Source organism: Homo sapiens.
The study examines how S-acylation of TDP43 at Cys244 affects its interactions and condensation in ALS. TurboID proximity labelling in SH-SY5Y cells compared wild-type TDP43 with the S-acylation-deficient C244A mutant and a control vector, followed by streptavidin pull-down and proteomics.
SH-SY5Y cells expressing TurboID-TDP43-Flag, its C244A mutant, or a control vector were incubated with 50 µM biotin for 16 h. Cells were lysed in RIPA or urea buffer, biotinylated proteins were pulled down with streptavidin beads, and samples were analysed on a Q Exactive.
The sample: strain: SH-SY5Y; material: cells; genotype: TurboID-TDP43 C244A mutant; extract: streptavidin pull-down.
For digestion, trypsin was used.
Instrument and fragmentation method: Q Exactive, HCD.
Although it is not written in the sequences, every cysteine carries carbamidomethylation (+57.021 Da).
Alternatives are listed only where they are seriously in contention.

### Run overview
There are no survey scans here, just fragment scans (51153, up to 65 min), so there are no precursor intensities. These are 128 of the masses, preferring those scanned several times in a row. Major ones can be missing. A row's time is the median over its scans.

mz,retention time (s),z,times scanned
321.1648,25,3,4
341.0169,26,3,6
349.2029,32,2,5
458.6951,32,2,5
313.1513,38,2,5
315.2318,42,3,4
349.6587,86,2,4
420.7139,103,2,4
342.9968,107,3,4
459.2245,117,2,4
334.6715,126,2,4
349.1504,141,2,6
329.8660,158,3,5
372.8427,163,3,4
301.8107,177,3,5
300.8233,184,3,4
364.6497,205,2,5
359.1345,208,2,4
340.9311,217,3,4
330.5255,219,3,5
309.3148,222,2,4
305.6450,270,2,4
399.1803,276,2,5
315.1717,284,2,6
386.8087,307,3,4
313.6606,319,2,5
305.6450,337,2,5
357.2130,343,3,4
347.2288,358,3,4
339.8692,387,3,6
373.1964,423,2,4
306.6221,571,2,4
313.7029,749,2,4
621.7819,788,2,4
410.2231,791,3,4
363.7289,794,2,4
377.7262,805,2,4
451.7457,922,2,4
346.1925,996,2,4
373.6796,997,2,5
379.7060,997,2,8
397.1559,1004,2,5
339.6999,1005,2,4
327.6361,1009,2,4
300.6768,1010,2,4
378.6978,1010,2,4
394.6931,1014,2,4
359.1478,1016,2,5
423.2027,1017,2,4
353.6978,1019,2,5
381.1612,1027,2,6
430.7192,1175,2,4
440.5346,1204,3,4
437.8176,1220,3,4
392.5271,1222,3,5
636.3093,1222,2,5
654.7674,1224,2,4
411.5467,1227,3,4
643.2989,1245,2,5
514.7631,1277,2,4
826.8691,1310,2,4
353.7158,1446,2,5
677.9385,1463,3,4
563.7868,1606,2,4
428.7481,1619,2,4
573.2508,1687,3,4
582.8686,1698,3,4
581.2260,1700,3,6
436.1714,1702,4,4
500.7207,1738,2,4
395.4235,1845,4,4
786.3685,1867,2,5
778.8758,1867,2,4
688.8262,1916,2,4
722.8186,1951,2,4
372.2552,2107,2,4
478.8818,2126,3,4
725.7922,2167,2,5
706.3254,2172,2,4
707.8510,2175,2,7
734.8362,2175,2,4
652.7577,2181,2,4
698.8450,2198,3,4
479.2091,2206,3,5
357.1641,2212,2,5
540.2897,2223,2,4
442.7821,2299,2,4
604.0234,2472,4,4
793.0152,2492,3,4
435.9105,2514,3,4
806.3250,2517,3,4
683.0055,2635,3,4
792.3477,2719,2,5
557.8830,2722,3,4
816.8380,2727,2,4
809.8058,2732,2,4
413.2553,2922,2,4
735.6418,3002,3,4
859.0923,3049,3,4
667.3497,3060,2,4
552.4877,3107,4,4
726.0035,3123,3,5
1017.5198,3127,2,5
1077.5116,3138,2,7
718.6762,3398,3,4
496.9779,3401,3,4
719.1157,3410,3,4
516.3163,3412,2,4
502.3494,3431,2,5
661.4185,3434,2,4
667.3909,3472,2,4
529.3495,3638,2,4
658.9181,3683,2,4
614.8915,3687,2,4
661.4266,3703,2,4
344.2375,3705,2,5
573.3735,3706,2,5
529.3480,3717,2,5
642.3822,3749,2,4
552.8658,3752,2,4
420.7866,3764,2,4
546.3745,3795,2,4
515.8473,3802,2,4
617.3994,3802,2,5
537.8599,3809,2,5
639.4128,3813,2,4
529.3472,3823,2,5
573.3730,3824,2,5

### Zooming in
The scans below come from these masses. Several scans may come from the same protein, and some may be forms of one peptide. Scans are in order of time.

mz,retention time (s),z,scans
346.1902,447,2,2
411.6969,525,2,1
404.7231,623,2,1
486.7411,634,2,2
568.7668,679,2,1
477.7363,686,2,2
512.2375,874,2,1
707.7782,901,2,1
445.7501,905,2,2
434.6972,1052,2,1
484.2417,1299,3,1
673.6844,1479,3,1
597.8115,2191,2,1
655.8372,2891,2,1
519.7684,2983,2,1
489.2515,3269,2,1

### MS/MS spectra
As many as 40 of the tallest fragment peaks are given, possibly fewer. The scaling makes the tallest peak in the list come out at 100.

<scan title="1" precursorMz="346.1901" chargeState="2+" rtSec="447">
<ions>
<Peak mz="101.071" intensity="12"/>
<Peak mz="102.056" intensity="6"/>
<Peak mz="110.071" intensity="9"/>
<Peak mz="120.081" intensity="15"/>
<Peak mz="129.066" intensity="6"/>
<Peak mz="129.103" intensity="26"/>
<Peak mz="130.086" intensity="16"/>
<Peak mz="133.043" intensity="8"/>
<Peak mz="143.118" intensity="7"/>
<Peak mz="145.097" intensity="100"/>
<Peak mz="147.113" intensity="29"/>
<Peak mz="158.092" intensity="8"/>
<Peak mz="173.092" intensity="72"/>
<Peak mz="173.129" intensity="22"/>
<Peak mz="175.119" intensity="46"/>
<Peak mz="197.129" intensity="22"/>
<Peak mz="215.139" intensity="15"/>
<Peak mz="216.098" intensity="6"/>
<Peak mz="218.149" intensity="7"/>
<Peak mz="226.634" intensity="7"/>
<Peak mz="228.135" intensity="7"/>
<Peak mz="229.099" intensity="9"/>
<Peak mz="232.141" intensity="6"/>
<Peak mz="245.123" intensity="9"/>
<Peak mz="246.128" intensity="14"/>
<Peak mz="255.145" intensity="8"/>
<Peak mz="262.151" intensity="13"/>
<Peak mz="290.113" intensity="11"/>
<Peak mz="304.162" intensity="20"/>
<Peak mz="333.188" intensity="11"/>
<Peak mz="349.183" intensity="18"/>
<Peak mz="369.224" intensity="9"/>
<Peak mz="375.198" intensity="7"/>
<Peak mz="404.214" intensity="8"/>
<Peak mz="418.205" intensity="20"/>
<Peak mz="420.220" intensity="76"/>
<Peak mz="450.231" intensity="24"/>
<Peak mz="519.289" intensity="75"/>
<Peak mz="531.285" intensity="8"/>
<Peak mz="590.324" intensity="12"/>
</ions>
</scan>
Fragment assignments: 175.119 y1 +R | 262.151 y2 +S | 333.188 y3 +A | 420.220 y4 +S | 519.289 y5 +V | 590.324 y6 +A | 173.092 b2 +TA | 158.092 y1-NH3 | 245.123 y2-NH3 | 145.097 a2
Proposed peptides:
* TAVSASR (prob. 99%)

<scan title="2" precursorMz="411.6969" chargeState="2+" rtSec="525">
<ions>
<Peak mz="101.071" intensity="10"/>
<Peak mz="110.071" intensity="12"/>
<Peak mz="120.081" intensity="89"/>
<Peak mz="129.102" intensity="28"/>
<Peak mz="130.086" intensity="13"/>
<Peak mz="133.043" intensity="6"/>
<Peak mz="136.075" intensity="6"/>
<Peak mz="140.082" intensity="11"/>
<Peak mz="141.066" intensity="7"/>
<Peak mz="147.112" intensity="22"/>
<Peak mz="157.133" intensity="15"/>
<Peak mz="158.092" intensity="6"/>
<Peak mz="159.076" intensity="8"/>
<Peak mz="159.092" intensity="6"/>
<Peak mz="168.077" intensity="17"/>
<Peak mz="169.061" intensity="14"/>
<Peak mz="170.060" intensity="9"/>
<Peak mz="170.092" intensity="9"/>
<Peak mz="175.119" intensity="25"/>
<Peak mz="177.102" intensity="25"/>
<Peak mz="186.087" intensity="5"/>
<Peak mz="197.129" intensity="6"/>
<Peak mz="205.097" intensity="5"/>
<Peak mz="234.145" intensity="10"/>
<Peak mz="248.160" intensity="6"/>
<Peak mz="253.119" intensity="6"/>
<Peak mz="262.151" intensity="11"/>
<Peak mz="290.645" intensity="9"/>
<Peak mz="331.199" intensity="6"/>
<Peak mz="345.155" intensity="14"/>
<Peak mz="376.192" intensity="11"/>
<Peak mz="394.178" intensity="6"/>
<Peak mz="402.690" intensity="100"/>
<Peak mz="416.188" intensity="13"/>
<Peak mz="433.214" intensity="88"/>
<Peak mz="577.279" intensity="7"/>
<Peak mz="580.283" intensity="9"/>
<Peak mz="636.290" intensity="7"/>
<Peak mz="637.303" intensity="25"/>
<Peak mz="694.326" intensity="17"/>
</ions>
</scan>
Fragment assignments: 175.119 y1 +R | 262.151 y2 +S | 376.192 y3 +N | 433.214 y4 +G | 580.283 y5 +F | 290.645 y5++ | 637.303 y6 +G | 694.326 y7 +G | 186.087 b2 +QG | 416.188 y4-NH3 | 168.077 b2-H2O | 169.061 b2-NH3 | 101.071 a1 | 158.092 a2 | 402.690 parent-H2O++ | 177.102 internal GF-CO | 205.097 internal GF | 120.081 immonium F
Proposed peptides:
* QGGFGNSR (prob. 99%)

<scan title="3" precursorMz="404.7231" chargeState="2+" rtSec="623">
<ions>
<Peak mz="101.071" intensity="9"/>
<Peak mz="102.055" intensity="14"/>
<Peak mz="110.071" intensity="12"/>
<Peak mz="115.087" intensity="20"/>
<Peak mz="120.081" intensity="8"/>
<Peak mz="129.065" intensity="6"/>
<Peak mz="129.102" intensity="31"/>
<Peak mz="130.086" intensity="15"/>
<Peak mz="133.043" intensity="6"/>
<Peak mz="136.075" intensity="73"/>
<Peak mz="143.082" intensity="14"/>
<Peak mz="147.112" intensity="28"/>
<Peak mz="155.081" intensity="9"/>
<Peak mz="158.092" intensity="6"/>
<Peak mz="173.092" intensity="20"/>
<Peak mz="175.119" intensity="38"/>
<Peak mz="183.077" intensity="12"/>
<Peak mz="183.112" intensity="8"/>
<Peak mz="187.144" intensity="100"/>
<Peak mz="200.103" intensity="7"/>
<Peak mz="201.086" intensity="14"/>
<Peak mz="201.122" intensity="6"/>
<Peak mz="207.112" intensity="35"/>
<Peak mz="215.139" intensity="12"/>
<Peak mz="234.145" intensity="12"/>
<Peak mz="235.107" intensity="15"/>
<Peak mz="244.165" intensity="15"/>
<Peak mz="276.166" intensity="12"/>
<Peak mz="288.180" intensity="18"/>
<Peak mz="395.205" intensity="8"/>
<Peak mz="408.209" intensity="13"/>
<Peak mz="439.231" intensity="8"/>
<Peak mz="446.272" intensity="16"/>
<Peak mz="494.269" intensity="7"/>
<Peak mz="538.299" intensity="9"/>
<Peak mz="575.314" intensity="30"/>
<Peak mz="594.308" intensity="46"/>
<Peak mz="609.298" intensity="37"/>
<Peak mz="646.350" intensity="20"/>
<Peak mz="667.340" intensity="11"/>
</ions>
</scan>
Fragment assignments: 147.112 y1 +K | 234.145 y2 +S | 408.209 y4 +SS | 594.308 y6 +SV | 215.139 b2 +TI | 129.102 y1-H2O | 130.086 y1-NH3 | 187.144 a2
Proposed peptides:
* TISVSSSK (prob. 99%)

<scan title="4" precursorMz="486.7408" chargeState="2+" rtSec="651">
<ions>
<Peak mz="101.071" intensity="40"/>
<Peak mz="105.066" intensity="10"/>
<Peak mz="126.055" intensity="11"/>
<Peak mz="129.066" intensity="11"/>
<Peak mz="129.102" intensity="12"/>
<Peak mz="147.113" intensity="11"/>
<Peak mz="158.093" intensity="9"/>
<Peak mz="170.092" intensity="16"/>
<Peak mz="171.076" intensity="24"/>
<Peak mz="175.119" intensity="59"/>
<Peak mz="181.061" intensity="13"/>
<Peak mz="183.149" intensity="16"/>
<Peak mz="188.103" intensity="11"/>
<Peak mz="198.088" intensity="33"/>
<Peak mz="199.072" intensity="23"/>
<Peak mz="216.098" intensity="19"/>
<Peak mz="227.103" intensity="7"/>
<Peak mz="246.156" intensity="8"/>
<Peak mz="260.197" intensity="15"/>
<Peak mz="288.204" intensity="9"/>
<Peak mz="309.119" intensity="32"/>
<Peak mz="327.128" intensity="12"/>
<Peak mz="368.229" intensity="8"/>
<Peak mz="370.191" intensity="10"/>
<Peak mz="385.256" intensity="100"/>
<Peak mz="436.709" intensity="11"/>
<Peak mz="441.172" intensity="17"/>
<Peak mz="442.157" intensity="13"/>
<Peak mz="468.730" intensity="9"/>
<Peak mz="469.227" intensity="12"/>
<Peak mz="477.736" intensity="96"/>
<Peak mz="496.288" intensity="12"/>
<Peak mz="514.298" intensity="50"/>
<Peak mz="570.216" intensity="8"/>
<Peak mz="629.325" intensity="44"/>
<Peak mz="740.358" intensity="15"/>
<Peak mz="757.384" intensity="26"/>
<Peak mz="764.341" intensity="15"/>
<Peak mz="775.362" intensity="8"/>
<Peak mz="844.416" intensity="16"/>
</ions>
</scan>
Fragment assignments: 175.119 y1 +R | 288.204 y2 +L | 385.256 y3 +P | 514.298 y4 +E | 629.325 y5 +D | 757.384 y6 +Q | 844.416 y7 +S | 216.098 b2 +QS | 158.093 y1-NH3 | 368.229 y3-NH3 | 496.288 y4-H2O | 740.358 y6-NH3 | 370.191 y6-H2O++ | 198.088 b2-H2O | 199.072 b2-NH3 | 327.128 b3-NH3 | 441.172 b4-H2O | 442.157 b4-NH3 | 570.216 b5-H2O | 101.071 a1 | 188.103 a2 | 477.736 parent-H2O++ | 227.103 internal EP
Proposed peptides:
* QSQDEPLR (prob. 99%)

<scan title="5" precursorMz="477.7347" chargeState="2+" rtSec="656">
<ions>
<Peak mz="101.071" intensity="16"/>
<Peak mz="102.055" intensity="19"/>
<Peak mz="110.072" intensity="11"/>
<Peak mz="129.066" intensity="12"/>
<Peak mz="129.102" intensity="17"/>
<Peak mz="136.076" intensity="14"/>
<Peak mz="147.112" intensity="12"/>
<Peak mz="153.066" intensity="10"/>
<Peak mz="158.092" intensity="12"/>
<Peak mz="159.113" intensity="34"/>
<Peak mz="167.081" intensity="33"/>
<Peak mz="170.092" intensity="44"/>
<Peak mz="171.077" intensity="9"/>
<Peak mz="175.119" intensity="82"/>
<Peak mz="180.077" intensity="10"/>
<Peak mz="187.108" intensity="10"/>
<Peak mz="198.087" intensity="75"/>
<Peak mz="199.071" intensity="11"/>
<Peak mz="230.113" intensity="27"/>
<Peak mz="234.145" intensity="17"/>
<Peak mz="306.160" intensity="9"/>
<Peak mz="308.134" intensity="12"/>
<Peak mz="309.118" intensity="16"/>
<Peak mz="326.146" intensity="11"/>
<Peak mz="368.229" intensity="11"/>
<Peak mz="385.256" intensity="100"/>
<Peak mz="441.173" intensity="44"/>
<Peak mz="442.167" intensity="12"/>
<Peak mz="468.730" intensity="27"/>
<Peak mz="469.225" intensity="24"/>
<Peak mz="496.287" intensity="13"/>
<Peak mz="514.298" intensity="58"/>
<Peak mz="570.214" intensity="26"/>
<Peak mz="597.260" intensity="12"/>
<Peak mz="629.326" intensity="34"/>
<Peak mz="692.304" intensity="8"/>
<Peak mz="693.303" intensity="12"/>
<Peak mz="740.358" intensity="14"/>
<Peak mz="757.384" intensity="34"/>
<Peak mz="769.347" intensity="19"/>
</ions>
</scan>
Compared with scan 4, this peptide measures about 18.01 Da lighter. Shared peaks include that scan's y1, y3, y4, y5 and y6. Moved by the same mass: scan 4's b2 to 198.087.
Fragment assignments: 175.119 y1 +R | 385.256 y3 +PL | 514.298 y4 +E | 629.326 y5 +D | 757.384 y6 +Q | 198.087 b2 +QS(-18.01) | 326.146 b3 +Q | 441.173 b4 +D | 570.214 b5 +E | 158.092 y1-NH3 | 368.229 y3-NH3 | 496.287 y4-H2O | 306.160 y5-H2O++ | 740.358 y6-NH3 | 180.077 b2-H2O | 308.134 b3-H2O | 309.118 b3-NH3 | 101.071 a1 | 170.092 a2 | 468.730 parent-H2O++ | 469.225 parent-NH3++ | 102.055 immonium E
Proposed peptides:
* QS(-18.01)QDEPLR (prob. 90%)

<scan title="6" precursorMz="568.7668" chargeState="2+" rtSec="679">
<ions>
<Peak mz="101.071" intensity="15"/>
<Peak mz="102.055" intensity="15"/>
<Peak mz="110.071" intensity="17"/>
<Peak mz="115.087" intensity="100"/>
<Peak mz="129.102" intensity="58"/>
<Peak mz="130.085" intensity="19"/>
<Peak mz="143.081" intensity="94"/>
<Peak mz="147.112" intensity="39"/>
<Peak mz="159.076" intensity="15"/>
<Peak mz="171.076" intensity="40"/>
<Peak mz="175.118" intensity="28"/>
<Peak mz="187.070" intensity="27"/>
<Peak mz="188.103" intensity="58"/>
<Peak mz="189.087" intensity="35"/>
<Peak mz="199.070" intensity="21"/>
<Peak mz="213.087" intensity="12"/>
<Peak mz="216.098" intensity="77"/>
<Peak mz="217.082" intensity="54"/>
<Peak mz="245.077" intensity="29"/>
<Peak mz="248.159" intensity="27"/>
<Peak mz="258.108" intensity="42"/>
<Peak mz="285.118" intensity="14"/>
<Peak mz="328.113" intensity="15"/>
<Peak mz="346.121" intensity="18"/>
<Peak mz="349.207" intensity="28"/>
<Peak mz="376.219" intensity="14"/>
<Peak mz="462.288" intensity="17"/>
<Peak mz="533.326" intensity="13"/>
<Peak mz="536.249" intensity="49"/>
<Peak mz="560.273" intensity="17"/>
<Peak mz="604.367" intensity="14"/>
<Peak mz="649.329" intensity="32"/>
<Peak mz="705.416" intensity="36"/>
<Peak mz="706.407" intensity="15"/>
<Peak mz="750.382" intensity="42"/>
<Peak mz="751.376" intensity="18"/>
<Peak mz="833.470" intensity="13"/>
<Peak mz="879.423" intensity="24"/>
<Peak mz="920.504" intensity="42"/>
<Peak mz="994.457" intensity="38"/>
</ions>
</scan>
Fragment assignments: 147.112 y1 +K | 248.159 y2 +T | 376.219 y3 +Q | 536.249 y4 +C | 649.329 y5 +L | 750.382 y6 +T | 879.423 y7 +E | 994.457 y8 +D | 143.081 b2 +AA | 258.108 b3 +D | 129.102 y1-H2O | 130.085 y1-NH3 | 115.087 a2 | 159.076 internal AD-CO | 187.070 internal AD | 217.082 internal DE-CO | 245.077 internal DE | 101.071 immonium Q | 102.055 immonium E
Proposed peptides:
* AADETLCQTK (prob. 99%)
Probably co-isolated: NTSQTAAITTK (2+, m/z 568.30): 216.098 b2 | 349.207 y3 | 462.288 y4 | 533.326 y5 | 604.367 y6 | 705.416 y7 | 833.470 y8 | 920.504 y9

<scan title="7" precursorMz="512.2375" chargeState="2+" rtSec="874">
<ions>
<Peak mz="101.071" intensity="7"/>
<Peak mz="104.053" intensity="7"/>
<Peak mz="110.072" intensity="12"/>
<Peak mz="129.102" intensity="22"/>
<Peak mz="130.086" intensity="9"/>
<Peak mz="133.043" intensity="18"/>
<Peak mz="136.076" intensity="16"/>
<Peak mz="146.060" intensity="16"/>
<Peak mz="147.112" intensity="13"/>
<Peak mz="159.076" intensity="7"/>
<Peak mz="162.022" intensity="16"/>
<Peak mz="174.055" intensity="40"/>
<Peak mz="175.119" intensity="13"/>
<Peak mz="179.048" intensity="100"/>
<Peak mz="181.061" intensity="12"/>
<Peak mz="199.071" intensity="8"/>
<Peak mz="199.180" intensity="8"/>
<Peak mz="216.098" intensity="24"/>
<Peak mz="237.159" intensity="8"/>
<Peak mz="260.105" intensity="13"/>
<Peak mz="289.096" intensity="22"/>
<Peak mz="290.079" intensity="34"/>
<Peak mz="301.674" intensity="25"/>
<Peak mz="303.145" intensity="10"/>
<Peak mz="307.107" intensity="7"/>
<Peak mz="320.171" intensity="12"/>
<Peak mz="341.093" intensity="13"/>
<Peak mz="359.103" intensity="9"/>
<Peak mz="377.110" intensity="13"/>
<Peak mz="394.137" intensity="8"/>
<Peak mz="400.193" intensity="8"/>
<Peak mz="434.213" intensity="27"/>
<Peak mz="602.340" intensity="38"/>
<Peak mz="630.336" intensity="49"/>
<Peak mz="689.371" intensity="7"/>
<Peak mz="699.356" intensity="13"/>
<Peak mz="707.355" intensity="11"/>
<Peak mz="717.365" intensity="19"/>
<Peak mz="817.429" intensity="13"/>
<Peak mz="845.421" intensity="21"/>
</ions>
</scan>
Fragment assignments: 179.048 y1 +C | 307.107 y2 +Q | 394.137 y3 +S | 320.171 b2 +YR | 434.213 b3 +N | 630.336 b5 +PV | 717.365 b6 +S | 845.421 b7 +Q | 289.096 y2-H2O | 290.079 y2-NH3 | 377.110 y3-NH3 | 303.145 b2-NH3 | 699.356 b6-H2O | 602.340 a5 | 689.371 a6 | 817.429 a7 | 216.098 internal SQ | 101.071 immonium Q | 133.043 immonium C(cam) | 136.076 immonium Y
Proposed peptides:
* YRNPVSQC (prob. 99%)

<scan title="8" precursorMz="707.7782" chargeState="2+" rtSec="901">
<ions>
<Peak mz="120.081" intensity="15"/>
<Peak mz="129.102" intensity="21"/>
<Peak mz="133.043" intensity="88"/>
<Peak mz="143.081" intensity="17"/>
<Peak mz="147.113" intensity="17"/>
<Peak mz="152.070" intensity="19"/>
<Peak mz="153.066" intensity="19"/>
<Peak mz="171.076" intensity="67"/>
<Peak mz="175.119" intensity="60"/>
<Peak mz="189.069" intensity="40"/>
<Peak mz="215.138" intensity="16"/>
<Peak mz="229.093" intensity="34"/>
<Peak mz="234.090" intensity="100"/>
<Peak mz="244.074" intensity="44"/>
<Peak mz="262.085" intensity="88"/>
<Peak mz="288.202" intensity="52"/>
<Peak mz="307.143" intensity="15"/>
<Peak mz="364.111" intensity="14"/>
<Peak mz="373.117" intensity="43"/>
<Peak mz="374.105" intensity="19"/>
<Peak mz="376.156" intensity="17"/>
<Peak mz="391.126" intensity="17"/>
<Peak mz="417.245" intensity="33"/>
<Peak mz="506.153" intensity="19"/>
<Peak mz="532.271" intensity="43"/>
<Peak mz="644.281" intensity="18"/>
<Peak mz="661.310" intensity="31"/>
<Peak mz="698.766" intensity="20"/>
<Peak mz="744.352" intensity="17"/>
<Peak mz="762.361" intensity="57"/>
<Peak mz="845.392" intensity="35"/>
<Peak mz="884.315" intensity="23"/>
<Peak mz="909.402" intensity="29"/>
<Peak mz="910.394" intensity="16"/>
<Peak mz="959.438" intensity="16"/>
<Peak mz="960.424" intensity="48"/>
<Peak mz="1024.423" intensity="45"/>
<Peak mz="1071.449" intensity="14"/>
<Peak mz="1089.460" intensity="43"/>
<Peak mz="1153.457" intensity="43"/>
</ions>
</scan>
Fragment assignments: 175.119 y1 +R | 288.202 y2 +L | 417.245 y3 +E | 532.271 y4 +D | 661.310 y5 +E | 762.361 y6 +T | 909.402 y7 +M(+15.99) | 1024.423 y8 +D | 1153.457 y9 +E | 262.085 b2 +CT | 391.126 b3 +E | 506.153 b4 +D | 644.281 y5-NH3 | 744.352 y6-H2O | 845.392 y7-CH4SO | 960.424 y8-CH4SO | 1089.460 y9-CH4SO | 244.074 b2-H2O | 373.117 b3-H2O | 133.043 a1 | 234.090 a2 | 698.766 parent-H2O++
Proposed peptides:
* CTEDM(+15.99)TEDELR (prob. 99%)

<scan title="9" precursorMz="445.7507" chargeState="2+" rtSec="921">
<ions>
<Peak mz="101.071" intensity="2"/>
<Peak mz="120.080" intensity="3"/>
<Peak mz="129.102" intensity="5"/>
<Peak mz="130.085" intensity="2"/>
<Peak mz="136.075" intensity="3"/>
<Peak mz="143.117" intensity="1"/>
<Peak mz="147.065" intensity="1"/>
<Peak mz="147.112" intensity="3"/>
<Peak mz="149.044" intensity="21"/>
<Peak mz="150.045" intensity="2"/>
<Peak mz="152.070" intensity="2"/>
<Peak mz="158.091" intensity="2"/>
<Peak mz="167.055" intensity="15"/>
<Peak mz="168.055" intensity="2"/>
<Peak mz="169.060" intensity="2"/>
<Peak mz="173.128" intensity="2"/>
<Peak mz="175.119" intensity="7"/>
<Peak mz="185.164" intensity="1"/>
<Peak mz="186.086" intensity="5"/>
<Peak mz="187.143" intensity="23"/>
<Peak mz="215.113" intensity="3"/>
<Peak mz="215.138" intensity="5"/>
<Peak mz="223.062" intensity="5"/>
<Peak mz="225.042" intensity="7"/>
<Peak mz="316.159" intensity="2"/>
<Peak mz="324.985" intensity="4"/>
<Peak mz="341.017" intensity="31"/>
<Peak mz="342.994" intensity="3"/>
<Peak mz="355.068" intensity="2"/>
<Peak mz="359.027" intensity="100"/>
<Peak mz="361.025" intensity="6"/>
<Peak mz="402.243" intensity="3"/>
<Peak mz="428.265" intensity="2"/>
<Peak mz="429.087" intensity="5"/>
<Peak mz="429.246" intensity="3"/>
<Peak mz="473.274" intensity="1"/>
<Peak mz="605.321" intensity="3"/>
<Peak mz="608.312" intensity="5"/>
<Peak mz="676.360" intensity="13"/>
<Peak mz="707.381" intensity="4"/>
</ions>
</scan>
Fragment assignments: 175.119 y1 +R | 605.321 y5 | 676.360 y6 +A | 215.138 b2 +TL | 158.091 y1-NH3 | 187.143 a2
Proposed peptides:
* TLATETVR (prob. 50%)
* none of these (prob. 50%)

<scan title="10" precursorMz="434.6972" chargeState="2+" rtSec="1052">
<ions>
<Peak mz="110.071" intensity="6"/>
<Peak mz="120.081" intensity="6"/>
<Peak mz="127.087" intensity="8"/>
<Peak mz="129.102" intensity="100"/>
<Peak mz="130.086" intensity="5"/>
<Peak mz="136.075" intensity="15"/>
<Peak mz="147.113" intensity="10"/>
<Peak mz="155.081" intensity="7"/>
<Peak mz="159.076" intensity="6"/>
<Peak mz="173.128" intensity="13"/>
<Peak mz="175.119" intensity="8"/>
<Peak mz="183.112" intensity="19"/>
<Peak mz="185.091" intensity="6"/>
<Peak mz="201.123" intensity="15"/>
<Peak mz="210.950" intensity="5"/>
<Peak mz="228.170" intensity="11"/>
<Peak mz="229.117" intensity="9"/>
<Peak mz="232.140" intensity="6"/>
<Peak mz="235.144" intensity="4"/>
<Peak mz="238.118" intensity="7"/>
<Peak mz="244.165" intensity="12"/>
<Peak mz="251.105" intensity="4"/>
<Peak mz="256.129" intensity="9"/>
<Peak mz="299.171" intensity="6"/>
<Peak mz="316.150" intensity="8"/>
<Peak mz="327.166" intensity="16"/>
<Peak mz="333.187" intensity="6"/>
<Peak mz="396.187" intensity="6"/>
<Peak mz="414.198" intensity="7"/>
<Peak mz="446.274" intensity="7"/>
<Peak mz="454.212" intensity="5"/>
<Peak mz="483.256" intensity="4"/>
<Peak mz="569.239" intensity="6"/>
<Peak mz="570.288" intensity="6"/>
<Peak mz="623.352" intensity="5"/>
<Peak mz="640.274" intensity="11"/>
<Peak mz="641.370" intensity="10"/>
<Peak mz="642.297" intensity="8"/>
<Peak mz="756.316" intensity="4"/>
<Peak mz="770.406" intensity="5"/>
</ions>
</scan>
Fragment assignments: 147.113 y1 +K | 454.212 y3 +CF | 569.239 y4 +D | 640.274 y5 +A | 229.117 b2 +EV | 129.102 y1-H2O | 130.086 y1-NH3 | 201.123 a2 | 120.081 immonium F
Proposed peptides:
* EVADCFK (prob. 95%)

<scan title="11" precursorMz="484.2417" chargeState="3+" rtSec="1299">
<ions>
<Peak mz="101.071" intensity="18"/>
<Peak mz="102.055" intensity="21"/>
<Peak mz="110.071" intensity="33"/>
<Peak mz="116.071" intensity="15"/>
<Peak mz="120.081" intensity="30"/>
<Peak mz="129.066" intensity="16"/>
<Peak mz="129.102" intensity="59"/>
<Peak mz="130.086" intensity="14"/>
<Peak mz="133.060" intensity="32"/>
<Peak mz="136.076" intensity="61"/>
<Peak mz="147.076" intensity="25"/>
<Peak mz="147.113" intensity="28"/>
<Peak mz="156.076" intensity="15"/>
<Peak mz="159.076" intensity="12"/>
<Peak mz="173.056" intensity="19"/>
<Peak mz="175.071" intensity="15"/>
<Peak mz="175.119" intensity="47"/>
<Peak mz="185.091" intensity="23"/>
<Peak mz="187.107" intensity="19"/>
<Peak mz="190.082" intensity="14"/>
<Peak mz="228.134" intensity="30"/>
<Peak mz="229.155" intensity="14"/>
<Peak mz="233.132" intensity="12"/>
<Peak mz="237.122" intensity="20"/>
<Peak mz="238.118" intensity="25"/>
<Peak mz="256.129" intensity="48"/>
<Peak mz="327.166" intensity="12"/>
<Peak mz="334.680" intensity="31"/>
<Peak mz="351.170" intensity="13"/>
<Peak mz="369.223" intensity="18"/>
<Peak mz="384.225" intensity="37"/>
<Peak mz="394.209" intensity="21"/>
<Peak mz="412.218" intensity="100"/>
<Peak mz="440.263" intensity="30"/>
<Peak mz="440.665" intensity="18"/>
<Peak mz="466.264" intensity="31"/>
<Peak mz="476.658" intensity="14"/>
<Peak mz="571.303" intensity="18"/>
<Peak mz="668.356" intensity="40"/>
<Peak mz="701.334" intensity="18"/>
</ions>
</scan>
Fragment assignments: 175.119 y1 +R | 369.223 y3 +PP | 440.263 y4 +A | 571.303 y5 +M | 668.356 y6 +P | 334.680 y6++ | 256.129 b3 +PGT | 238.118 b3-H2O | 228.134 a3 | 327.166 internal TGPA
Proposed peptides:
* PGTNSTGPAPMAPPR (prob. 90%)

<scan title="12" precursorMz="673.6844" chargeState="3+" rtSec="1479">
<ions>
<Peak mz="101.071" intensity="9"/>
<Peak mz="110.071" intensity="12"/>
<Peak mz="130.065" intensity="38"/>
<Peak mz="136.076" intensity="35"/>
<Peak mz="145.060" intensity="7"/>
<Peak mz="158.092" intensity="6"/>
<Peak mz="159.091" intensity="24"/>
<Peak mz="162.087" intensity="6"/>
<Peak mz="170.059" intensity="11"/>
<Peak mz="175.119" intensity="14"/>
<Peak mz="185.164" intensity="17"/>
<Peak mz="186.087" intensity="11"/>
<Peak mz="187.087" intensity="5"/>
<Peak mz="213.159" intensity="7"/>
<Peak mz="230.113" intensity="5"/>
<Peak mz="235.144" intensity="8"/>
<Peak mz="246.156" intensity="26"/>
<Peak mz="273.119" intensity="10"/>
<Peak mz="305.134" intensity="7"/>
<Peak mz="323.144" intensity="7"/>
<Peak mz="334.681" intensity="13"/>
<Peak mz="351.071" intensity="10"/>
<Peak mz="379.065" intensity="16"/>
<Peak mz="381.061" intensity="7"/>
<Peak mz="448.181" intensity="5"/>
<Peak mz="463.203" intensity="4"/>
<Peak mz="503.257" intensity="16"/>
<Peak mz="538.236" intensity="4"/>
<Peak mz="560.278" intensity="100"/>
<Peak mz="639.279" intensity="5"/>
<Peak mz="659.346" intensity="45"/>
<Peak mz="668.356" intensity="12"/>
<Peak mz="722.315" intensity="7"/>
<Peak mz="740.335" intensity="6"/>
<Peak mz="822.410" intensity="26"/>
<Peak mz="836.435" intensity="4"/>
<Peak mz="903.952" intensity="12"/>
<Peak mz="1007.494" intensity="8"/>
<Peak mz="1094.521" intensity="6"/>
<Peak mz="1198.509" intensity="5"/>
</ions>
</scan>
Compared with scan 11, this peptide measures about 568.33 Da heavier. Shared peaks include that scan's y1, y6 and y6++.
Fragment assignments: 175.119 y1 +R | 668.356 y6 | 334.681 y6++ | 903.952 y18++ | 213.159 b2 +IV | 158.092 y1-NH3 | 185.164 a2
Proposed peptides:
* IVAERPGTNSTGPAPMAPPR (prob. 60%)
* none of these (prob. 40%)

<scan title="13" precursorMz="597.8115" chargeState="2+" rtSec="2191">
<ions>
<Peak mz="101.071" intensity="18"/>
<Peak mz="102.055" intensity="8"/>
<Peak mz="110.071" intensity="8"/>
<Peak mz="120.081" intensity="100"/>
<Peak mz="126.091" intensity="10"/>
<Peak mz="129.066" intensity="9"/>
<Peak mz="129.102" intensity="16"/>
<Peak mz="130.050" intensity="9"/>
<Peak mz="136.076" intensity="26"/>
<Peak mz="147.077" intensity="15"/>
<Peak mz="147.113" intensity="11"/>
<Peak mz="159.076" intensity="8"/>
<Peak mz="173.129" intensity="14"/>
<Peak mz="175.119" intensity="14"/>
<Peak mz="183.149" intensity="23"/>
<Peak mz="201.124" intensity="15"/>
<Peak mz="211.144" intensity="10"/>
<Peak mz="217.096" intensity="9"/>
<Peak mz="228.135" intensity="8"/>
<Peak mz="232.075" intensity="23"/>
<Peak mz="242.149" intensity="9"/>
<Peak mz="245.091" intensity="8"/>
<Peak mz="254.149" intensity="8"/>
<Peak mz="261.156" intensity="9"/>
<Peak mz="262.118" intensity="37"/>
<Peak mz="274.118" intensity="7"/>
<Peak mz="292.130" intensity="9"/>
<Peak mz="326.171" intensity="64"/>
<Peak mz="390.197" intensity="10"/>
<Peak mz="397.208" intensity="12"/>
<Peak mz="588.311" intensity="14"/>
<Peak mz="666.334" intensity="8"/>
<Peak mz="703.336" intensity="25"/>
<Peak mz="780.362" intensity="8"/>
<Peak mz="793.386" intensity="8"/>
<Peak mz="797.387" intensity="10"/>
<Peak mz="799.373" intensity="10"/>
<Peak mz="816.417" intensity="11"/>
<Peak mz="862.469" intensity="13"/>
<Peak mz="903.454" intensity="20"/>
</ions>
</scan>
Fragment assignments: 147.113 y1 +K | 261.156 y2 +N | 390.197 y3 +E | 862.469 y7 | 262.118 b2 +FN | 129.102 y1-H2O | 245.091 b2-NH3 | 102.055 immonium E | 120.081 immonium F | 136.076 immonium Y
Proposed peptides:
* FNAPVYLENK (prob. 99%)

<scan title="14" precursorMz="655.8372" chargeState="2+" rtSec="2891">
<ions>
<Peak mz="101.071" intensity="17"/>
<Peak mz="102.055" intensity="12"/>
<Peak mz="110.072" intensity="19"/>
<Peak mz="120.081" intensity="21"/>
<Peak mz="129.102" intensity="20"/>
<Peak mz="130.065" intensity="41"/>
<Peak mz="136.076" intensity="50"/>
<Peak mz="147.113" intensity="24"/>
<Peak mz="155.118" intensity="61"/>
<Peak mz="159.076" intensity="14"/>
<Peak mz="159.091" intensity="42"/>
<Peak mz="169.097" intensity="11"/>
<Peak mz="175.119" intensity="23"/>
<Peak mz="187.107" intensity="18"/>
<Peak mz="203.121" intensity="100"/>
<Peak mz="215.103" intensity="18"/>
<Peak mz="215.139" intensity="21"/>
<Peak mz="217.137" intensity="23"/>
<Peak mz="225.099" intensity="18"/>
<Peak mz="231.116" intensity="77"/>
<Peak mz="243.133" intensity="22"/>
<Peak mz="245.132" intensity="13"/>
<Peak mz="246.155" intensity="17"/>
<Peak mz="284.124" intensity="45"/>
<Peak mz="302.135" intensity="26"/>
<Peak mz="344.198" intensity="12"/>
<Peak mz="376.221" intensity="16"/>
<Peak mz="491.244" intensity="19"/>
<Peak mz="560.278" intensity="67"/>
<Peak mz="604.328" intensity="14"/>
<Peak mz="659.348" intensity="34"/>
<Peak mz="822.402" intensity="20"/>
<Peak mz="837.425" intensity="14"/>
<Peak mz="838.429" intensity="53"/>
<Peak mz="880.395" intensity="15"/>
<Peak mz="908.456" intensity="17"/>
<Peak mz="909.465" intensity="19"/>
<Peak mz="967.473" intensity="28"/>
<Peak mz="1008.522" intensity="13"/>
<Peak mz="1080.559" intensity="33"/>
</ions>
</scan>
Fragment assignments: 147.113 y1 +K | 376.221 y3 +TQ | 491.244 y4 +D | 604.328 y5 +I | 838.429 y7 +SF | 967.473 y8 +E | 1080.559 y9 +L | 231.116 b2 +VM | 344.198 b3 +L | 560.278 b5 +ES | 129.102 y1-H2O | 203.121 a2 | 215.139 internal LE-CO | 217.137 internal ML-CO | 243.133 internal LE | 245.132 internal ML | 101.071 immonium Q | 102.055 immonium E | 120.081 immonium F
Proposed peptides:
* VMLESFIDTQK (prob. 99%)

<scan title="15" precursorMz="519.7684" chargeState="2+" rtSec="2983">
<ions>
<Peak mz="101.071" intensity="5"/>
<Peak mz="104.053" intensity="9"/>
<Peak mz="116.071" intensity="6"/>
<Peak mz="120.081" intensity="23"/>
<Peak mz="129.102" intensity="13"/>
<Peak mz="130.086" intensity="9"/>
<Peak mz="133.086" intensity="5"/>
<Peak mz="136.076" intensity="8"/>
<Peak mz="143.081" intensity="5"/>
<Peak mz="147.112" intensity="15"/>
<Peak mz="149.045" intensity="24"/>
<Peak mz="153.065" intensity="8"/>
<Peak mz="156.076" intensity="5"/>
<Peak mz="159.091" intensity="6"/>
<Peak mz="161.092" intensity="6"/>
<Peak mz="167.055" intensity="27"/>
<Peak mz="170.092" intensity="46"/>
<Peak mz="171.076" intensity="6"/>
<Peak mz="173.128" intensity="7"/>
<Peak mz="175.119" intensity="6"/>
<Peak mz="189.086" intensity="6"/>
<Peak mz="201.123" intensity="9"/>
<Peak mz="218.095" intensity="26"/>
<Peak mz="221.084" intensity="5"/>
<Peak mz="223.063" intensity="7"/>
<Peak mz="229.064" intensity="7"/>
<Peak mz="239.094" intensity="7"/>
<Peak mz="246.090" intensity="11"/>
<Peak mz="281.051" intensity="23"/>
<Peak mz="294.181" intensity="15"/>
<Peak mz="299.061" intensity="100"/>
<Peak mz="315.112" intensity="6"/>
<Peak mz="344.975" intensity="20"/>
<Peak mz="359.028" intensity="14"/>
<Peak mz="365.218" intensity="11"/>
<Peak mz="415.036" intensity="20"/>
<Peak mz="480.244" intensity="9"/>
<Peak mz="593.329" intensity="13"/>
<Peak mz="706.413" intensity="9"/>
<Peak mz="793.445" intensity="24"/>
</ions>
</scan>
Fragment assignments: 147.112 y1 +K | 294.181 y2 +F | 365.218 y3 +A | 480.244 y4 +D | 593.329 y5 +I | 706.413 y6 +I | 793.445 y7 +S | 246.090 b2 +NM | 129.102 y1-H2O | 130.086 y1-NH3 | 229.064 b2-NH3 | 315.112 b3-H2O | 218.095 a2 | 104.053 immonium M | 120.081 immonium F
Proposed peptides:
* NMSIIDAFK (prob. 99%)

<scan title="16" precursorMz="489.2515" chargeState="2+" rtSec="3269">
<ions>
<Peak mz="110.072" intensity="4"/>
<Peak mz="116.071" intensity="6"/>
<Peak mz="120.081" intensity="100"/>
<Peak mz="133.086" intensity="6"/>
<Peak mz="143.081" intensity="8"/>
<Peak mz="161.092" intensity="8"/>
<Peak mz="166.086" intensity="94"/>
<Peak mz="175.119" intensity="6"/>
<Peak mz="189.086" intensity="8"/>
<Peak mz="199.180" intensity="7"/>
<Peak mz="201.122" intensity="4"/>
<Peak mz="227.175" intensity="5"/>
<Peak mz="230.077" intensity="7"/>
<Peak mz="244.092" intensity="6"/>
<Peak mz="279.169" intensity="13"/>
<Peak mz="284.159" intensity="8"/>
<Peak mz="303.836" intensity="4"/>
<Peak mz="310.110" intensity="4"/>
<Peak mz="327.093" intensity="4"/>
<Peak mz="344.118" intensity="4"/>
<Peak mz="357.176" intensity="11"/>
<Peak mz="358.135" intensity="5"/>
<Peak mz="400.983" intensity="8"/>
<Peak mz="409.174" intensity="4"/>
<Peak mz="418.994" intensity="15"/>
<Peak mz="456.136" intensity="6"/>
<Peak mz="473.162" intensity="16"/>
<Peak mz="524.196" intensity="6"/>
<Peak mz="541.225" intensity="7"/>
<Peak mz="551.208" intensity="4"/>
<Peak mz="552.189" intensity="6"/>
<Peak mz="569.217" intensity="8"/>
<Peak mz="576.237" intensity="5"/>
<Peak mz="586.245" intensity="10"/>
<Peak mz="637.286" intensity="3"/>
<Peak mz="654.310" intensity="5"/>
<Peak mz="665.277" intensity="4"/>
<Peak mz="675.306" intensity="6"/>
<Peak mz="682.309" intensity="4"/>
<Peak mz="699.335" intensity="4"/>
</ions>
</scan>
Fragment assignments: 166.086 y1 +F | 279.169 y2 +L | 230.077 b2 +DN | 344.118 b3 +N | 473.162 b4 +E | 586.245 b5 +L | 699.335 b6 +L | 327.093 b3-NH3 | 456.136 b4-NH3 | 569.217 b5-NH3 | 682.309 b6-NH3 | 199.180 internal LL-CO | 227.175 internal LL | 244.092 internal NE | 357.176 internal NEL | 358.135 internal NNE | 120.081 immonium F
Proposed peptides:
* DNNELLLF (prob. 99%)

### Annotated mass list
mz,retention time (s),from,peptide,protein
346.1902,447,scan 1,TAVSASR,MRE11
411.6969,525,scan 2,QGGFGNSR,TARDBP
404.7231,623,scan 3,TISVSSSK,FNBP4
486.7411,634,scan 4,QSQDEPLR,TARDBP
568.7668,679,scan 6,AADETLCQTK,LIG3
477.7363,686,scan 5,QS(-18.01)QDEPLR,TARDBP
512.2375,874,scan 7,YRNPVSQC,TARDBP
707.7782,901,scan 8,CTEDM(+15.99)TEDELR,TARDBP
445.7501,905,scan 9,TLATETVR (uncertain),"CCT4, if the peptide is right"
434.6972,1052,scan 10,EVADCFK,RANBP2
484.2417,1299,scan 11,PGTNSTGPAPMAPPR,TRIM28
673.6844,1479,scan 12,IVAERPGTNSTGPAPMAPPR (uncertain),"TRIM28, if the peptide is right"
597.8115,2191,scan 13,FNAPVYLENK,GAR1
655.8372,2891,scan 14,VMLESFIDTQK,MCM2
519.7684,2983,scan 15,NMSIIDAFK,MRE11
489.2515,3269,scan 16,DNNELLLF,MCM2

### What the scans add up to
- Scans 1 and 15: 2 peptides of Double-strand break repair protein MRE11 (MRE11, P49959). These scans cover residues 610-625 of its 708 residues.
- Scans 2, 4, 5, 7 and 8: 4 peptides of TAR DNA-binding protein 43 (TARDBP, Q13148). These scans cover residues 43-50, 182-189, 198-208 and 286-293 of its 414 residues.
- Scans 14 and 16: 2 peptides of DNA replication licensing factor MCM2 (MCM2, P49736). These scans cover residues 797-807 and 827-834 of its 904 residues.